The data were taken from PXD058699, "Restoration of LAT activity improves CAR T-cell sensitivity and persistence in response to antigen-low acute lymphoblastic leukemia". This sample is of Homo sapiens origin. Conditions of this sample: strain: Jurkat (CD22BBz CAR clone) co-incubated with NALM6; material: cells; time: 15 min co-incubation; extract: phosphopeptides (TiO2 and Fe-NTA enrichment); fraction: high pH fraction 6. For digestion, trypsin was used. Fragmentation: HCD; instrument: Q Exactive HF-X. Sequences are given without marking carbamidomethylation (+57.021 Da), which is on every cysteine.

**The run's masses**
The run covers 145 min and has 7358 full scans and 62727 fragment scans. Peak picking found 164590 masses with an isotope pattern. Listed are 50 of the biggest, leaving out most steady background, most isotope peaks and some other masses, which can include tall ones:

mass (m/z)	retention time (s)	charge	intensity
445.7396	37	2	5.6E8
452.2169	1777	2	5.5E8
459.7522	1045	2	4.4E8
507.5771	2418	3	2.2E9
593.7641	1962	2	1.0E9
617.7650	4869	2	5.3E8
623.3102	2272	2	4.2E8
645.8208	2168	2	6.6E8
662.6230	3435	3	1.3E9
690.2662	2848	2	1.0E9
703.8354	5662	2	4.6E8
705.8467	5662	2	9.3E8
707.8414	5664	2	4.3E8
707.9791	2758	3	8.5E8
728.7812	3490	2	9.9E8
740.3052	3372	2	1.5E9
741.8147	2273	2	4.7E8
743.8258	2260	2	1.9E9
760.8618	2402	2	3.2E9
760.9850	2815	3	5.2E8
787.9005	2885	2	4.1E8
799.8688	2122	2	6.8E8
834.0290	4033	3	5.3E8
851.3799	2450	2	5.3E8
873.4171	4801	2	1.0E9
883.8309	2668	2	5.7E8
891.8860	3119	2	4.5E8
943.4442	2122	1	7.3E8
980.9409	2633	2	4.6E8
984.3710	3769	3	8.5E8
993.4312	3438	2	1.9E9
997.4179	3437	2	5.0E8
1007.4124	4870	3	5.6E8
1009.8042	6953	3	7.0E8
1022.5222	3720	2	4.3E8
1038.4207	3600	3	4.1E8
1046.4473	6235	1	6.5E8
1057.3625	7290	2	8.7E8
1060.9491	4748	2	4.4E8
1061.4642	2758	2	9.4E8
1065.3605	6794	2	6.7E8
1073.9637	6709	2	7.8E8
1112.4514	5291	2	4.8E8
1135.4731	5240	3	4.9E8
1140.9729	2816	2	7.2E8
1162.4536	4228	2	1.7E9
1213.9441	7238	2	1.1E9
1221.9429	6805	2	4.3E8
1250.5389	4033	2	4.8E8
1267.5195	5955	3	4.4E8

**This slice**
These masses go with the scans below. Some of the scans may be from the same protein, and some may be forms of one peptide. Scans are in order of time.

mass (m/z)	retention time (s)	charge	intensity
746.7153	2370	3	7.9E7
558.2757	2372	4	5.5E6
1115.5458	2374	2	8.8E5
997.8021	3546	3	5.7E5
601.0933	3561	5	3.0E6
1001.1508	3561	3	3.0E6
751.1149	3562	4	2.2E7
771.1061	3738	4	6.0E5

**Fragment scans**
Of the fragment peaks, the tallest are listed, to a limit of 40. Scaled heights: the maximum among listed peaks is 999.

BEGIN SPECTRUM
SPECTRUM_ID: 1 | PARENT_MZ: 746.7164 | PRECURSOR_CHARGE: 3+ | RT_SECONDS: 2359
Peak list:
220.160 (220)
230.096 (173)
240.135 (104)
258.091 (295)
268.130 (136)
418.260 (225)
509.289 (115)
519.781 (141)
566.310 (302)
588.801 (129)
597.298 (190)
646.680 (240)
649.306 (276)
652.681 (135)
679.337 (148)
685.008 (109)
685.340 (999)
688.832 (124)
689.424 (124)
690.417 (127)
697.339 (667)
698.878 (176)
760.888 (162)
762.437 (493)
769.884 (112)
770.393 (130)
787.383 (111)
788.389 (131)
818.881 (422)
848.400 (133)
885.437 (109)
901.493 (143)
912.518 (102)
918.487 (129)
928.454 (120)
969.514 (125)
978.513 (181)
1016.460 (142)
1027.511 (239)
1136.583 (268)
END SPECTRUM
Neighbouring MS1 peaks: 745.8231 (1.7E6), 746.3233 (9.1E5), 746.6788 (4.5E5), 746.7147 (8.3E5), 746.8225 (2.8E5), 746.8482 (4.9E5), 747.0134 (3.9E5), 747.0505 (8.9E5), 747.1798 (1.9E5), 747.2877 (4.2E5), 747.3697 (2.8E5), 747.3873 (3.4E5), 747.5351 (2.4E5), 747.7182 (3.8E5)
Assignment: ALPTSK[+4.0251]PEGSLHSS[+79.9663]PVGPSSSK[+4.0251]
Confidence in the match: more likely than not
Not ruled out: ALPTSK[+4.0251]PEGSLHS[+79.9663]SPVGPSSSK[+4.0251], less likely
Fragment annotation for the first candidate: y2-H2O = 220.160, PTSK[+4.0251] internal = 418.260, y5 = 509.289, y6 = 566.310, y20+++ = 685.340, y8 = 762.437, y16-H3PO4++ = 769.884, b15++ = 787.383, y16++ = 818.881, y10-H3PO4 = 918.487, y18++ = 928.454, y20-H3PO4++ = 978.513, y10 = 1016.460, y20++ = 1027.511

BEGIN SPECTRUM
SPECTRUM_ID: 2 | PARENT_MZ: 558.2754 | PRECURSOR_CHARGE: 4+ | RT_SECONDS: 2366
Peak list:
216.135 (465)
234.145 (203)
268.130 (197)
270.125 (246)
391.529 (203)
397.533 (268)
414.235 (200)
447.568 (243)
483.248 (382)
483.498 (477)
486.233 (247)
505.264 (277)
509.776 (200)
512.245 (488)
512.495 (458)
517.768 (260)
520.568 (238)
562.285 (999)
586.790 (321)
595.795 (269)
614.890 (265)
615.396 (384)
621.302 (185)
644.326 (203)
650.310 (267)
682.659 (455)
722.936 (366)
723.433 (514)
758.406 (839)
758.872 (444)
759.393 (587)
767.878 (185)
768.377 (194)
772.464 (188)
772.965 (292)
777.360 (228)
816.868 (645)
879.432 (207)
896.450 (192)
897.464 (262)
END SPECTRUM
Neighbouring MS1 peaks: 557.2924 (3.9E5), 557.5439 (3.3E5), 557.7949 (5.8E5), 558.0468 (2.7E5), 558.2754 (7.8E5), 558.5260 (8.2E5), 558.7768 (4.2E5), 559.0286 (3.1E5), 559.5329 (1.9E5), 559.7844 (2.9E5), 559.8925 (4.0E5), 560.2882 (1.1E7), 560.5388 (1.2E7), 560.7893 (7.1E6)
Assignment: ALPTSKPEGSLHSS[+79.9663]PVGPSSSK
Confidence in the match: about even
Not ruled out: ALPTSKPEGSLHS[+79.9663]SPVGPSSSK, less likely; ALPTSKPEGS[+79.9663]LHSSPVGPSSSK, less likely
Fragment annotation for the first candidate: y2-H2O = 216.135, y2 = 234.145, PTSK internal = 414.235, y5 = 505.264, y20++++ = 512.245, y20++++ 13C = 512.495, y6 = 562.285, PEGSLH internal = 621.302, y7-NH3 = 644.326, y19+++ = 650.310, y20+++ = 682.659, y8 = 758.406, y16-H3PO4++ = 767.878, y16-H3PO4++ 13C = 768.377, y16++ = 816.868

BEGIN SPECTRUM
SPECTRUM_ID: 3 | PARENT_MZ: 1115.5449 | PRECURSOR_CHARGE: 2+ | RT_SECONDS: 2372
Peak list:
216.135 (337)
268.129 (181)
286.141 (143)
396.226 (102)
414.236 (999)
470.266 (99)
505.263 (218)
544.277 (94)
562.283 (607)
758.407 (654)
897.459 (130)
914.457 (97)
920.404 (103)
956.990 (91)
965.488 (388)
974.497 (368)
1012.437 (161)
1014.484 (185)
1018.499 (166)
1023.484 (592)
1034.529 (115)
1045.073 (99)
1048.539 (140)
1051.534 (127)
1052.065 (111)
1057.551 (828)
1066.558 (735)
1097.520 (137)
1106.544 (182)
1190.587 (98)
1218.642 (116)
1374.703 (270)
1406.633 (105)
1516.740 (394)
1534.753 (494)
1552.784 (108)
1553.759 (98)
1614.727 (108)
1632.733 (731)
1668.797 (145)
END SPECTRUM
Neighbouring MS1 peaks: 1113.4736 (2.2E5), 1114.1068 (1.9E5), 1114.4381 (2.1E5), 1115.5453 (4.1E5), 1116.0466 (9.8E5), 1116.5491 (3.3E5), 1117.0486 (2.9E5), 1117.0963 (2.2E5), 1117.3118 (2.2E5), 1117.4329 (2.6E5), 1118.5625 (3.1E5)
Assignment: ALPTSKPEGSLHSS[+79.9663]PVGPSSSK
Confidence in the match: about even
Not ruled out: ALPTSKPEGSLHS[+79.9663]SPVGPSSSK, less likely
Fragment annotation for the first candidate: y2-H2O = 216.135, PTS-H2O internal = 268.129, PTS internal = 286.141, PTSK internal = 414.236, b5 = 470.266, y5 = 505.263, y6-H2O = 544.277, y6 = 562.283, y8 = 758.407, y10-H3PO4 = 914.457, y20-H3PO4++ = 974.497, y10 = 1012.437, y20-H2O++ = 1014.484, y20++ = 1023.484, p-H3PO4++ = 1066.558, p-H2O++ = 1106.544, b12 = 1218.642, b14-H3PO4 = 1374.703, y14 = 1406.633, y16-H3PO4 = 1534.753, y16-H2O = 1614.727, y16 = 1632.733, b16 = 1668.797

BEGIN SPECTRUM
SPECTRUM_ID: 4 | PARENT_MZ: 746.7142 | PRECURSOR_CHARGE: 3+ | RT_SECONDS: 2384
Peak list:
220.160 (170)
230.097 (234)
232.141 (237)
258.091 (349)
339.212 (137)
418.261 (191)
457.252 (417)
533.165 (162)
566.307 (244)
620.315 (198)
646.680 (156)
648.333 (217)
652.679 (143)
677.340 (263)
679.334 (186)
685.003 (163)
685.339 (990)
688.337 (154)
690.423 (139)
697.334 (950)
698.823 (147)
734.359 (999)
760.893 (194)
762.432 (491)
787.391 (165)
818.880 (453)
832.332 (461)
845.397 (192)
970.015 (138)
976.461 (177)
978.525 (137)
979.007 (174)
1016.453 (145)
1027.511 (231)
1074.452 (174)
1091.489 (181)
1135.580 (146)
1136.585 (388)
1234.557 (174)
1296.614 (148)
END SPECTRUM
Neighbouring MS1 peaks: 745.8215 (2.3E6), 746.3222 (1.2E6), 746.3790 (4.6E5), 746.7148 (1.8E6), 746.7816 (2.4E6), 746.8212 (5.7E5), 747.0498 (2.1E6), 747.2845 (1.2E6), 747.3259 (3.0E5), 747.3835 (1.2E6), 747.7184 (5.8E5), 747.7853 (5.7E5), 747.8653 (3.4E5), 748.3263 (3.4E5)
Assignment: ALPTSK[+4.0251]PEGSLHSS[+79.9663]PVGPSSSK[+4.0251]
Confidence in the match: more likely than not
Not ruled out: ALPTSK[+4.0251]PEGSLHS[+79.9663]SPVGPSSSK[+4.0251], less likely
Fragment annotation for the first candidate: y2-H2O = 220.160, y6 = 566.307, y20+++ = 685.339, y8 = 762.432, b15++ = 787.391, y16++ = 818.880, y20-H3PO4++ = 978.525, y10 = 1016.453, y20++ = 1027.511

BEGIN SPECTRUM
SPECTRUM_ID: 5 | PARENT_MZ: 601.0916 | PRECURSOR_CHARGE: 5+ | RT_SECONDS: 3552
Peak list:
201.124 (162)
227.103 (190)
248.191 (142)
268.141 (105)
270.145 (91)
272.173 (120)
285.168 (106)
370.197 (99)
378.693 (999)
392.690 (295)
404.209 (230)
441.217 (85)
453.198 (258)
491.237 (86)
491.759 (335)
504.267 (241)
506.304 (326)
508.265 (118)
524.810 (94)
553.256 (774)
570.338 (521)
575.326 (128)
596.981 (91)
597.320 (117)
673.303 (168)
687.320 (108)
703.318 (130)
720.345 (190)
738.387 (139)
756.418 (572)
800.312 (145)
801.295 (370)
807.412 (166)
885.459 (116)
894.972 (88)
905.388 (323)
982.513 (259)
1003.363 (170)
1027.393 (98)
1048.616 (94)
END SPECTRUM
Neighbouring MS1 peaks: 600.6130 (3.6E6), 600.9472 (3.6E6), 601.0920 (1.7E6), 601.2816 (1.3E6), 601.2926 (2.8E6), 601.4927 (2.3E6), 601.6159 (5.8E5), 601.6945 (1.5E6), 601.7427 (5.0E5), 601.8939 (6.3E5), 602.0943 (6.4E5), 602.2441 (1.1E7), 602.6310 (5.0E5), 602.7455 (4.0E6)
Assignment: unassigned

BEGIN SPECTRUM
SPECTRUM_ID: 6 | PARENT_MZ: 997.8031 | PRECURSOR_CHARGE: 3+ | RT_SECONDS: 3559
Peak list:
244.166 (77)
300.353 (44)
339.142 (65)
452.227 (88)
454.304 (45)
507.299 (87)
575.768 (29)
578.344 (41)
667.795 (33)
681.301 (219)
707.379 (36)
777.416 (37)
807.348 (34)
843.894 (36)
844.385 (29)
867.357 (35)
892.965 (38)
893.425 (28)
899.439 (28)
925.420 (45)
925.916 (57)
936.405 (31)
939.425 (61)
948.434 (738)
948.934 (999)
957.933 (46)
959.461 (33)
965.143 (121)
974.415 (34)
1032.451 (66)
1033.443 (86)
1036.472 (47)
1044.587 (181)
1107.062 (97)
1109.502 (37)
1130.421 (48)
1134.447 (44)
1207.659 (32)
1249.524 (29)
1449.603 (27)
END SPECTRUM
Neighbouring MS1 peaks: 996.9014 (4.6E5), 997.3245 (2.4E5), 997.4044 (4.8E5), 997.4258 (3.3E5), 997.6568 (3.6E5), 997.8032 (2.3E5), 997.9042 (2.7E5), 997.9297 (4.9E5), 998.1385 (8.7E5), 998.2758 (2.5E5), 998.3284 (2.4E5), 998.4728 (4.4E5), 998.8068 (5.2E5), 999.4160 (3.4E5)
Assignment: YREYS[+79.9663]PPYAPSHQQYPPSHATPLPK
Confidence in the match: highly likely
Fragment annotation: y2 = 244.166, y4 = 454.304, b5-H3PO4 = 681.301, b14-H3PO4++ = 843.894, y16++ = 892.965, b15-H3PO4++ = 925.420, b15-H3PO4++ 13C = 925.916, p-H3PO4+++ = 965.143, b15++ = 974.415, y10 = 1044.587, y20++ = 1107.062, b9-H3PO4 = 1109.502, y11 = 1207.659

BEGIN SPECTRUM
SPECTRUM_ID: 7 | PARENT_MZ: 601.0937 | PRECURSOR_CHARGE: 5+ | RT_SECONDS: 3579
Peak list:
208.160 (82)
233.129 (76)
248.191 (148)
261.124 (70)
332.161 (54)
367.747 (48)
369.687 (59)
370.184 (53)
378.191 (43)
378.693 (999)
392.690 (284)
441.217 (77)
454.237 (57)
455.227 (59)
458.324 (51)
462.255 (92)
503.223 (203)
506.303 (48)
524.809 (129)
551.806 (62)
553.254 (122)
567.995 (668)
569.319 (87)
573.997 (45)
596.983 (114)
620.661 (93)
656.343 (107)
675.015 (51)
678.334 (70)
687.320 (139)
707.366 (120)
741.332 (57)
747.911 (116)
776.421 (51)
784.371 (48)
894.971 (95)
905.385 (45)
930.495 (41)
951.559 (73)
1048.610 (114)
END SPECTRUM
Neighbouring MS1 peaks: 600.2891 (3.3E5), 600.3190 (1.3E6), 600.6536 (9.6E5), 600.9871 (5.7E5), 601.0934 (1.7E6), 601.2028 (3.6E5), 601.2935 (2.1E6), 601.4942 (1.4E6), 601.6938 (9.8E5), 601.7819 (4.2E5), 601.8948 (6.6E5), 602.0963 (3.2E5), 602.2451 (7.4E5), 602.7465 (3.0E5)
Assignment: YR[+6.0201]EYS[+79.9663]PPYAPSHQQYPPSHATPLPK[+4.0251]
Confidence in the match: highly likely
Fragment annotation: y2 = 248.191, PYA internal = 332.161, b6-H3PO4++ = 392.690, b7-H3PO4++ = 441.217, y4 = 458.324, y10++ = 524.809, y16+++ = 596.983, y17+++ = 620.661, y18+++ = 675.015, b5-H3PO4 = 687.320, y19+++ = 707.366, PSHQQY internal = 741.332, b6-H3PO4 = 784.371, y16++ = 894.971, y17++ = 930.495, y9 = 951.559, y10 = 1048.610

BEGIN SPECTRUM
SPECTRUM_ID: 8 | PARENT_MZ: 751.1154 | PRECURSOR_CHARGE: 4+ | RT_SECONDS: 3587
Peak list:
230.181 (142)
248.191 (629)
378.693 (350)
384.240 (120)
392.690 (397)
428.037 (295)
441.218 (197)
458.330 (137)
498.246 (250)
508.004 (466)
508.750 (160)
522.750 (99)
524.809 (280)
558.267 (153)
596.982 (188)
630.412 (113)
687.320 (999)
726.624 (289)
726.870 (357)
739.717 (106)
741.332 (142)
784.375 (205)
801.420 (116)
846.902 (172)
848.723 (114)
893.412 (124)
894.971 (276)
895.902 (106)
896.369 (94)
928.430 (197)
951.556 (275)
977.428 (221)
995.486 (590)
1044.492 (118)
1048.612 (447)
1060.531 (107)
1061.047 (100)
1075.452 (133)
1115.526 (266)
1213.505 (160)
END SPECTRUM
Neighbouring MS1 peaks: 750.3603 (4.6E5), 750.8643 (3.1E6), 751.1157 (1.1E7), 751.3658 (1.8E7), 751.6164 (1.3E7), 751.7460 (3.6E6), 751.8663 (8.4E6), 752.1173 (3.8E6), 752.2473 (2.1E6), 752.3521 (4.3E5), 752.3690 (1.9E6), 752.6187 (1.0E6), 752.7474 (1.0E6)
Same neutral mass as scan 7, in a different charge state and at about the same time. Recurring here: scan 7's y2, y4, y9, y10, y10++, y16++ and y16+++.
Assignment: YR[+6.0201]EYS[+79.9663]PPYAPSHQQYPPSHATPLPK[+4.0251]
Confidence in the match: almost certain
Fragment annotation: y2-H2O = 230.181, y2 = 248.191, y7++ = 384.240, b6-H3PO4++ = 392.690, b7-H3PO4++ = 441.218, y4 = 458.330, b8-H3PO4++ = 522.750, y10++ = 524.809, b9-H3PO4++ = 558.267, y16+++ = 596.982, y6 = 630.412, b5-H3PO4 = 687.320, p-H3PO4++++ = 726.624, p-H3PO4++++ 13C = 726.870, y20+++ = 739.717, PSHQQY internal = 741.332, b6-H3PO4 = 784.375, b14-H3PO4++ = 846.902, y16++ = 894.971, b15-H3PO4++ = 928.430, y9 = 951.556, b15++ = 977.428, b8-H3PO4 = 1044.492, y10 = 1048.612, b9-H3PO4 = 1115.526, b9 = 1213.505

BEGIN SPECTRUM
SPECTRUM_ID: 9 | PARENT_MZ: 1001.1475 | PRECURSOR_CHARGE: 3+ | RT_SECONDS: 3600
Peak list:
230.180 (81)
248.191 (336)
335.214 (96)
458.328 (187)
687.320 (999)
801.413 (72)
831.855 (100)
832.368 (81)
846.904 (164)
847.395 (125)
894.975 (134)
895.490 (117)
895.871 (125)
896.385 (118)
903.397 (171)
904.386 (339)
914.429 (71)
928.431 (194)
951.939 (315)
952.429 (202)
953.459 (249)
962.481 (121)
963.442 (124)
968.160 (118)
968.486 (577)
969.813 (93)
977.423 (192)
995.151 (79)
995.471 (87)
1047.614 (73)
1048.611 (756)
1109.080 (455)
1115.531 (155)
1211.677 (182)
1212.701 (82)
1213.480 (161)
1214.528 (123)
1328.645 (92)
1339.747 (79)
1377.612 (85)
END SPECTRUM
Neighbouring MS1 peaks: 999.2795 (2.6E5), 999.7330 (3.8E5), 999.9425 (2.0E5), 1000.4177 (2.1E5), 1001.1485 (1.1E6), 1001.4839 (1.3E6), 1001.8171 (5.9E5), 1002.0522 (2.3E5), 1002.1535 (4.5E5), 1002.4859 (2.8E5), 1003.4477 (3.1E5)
The same neutral mass as scan 7, in a different charge state and at about the same time. Recurring here: that scan's y2, y4, y10 and y16++.
Assignment: YR[+6.0201]EYS[+79.9663]PPYAPSHQQYPPSHATPLPK[+4.0251]
Confidence in the match: highly likely
Fragment annotation: y2-H2O = 230.180, y2 = 248.191, y4 = 458.328, b5-H3PO4 = 687.320, b13++ = 831.855, b14-H3PO4++ = 846.904, y16++ = 894.975, b14++ = 895.871, b15-H3PO4++ = 928.431, p-H3PO4+++ = 968.486, b15++ = 977.423, p-H2O+++ = 995.151, p-NH3+++ = 995.471, y10 = 1048.611, y20++ = 1109.080, b9-H3PO4 = 1115.531, y11 = 1211.677, b9 = 1213.480, b23-H3PO4++ = 1328.645, y12 = 1339.747, b23++ = 1377.612

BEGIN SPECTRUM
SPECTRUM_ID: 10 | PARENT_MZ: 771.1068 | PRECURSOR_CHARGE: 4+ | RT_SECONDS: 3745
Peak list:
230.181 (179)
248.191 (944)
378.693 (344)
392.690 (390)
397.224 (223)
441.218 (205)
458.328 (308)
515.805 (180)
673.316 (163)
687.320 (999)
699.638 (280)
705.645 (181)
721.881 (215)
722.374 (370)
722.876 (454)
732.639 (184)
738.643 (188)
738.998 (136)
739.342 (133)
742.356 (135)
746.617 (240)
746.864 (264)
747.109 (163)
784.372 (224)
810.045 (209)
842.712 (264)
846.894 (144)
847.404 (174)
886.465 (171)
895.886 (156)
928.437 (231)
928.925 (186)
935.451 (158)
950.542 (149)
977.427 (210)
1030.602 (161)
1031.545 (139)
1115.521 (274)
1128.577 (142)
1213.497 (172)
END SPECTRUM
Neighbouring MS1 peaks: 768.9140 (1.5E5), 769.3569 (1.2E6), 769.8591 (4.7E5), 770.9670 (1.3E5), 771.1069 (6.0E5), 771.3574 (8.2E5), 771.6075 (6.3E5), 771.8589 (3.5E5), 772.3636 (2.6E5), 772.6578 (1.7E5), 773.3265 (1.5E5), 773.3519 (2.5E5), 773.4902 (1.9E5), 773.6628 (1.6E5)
Compared with scan 8, the neutral mass is about 79.97 Da heavier. Recurring here: scan 8's b9, b15++, y2 and y4. Moved by the same mass: scan 8's y10 to 1128.577.
Assignment: YR[+6.0201]EYS[+79.9663]PPYAPSHQQYPPSHAT[+79.9663]PLPK[+4.0251]
Confidence in the match: more likely than not
Not ruled out: YR[+6.0201]EYS[+79.9663]PPYAPSHQQYPPS[+79.9663]HATPLPK[+4.0251], less likely
Fragment annotation for the first candidate: y2-H2O = 230.181, y2 = 248.191, b6-H3PO4++ = 392.690, b7-H3PO4++ = 441.218, y4 = 458.328, y10-H3PO4++ = 515.805, b5-H3PO4 = 687.320, p-H3PO4++++ = 746.617, p-H3PO4++++ 13C = 746.864, p-H3PO4++++ 13C2 = 747.109, b6-H3PO4 = 784.372, b14-H3PO4++ = 846.894, b14++ = 895.886, b15-H3PO4++ = 928.437, b15++ = 977.427, y10-H3PO4 = 1030.602, b9-H3PO4 = 1115.521, y10 = 1128.577, b9 = 1213.497

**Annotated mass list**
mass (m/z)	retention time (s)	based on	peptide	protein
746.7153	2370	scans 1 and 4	ALPTSK[+4.0251]PEGSLHSS[+79.9663]PVGPSSSK[+4.0251] (site uncertain)	ZC3H4
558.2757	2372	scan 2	ALPTSKPEGSLHSS[+79.9663]PVGPSSSK (site uncertain)	ZC3H4
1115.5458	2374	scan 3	ALPTSKPEGSLHSS[+79.9663]PVGPSSSK (site uncertain)	ZC3H4
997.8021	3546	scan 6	YREYS[+79.9663]PPYAPSHQQYPPSHATPLPK	ZC3H4
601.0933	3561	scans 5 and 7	YR[+6.0201]EYS[+79.9663]PPYAPSHQQYPPSHATPLPK[+4.0251]	ZC3H4
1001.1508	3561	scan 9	YR[+6.0201]EYS[+79.9663]PPYAPSHQQYPPSHATPLPK[+4.0251]	ZC3H4
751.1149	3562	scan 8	YR[+6.0201]EYS[+79.9663]PPYAPSHQQYPPSHATPLPK[+4.0251]	ZC3H4
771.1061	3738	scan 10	YR[+6.0201]EYS[+79.9663]PPYAPSHQQYPPSHAT[+79.9663]PLPK[+4.0251] (site uncertain)	ZC3H4

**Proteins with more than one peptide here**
- Scans 1, 2, 3, 4, 6, 7, 8, 9 and 10: 2 peptides of Zinc finger CCCH domain-containing protein 4 (ZC3H4, Q9UPT8). These scans cover residues 155-179 and 895-916 of its 1303 residues.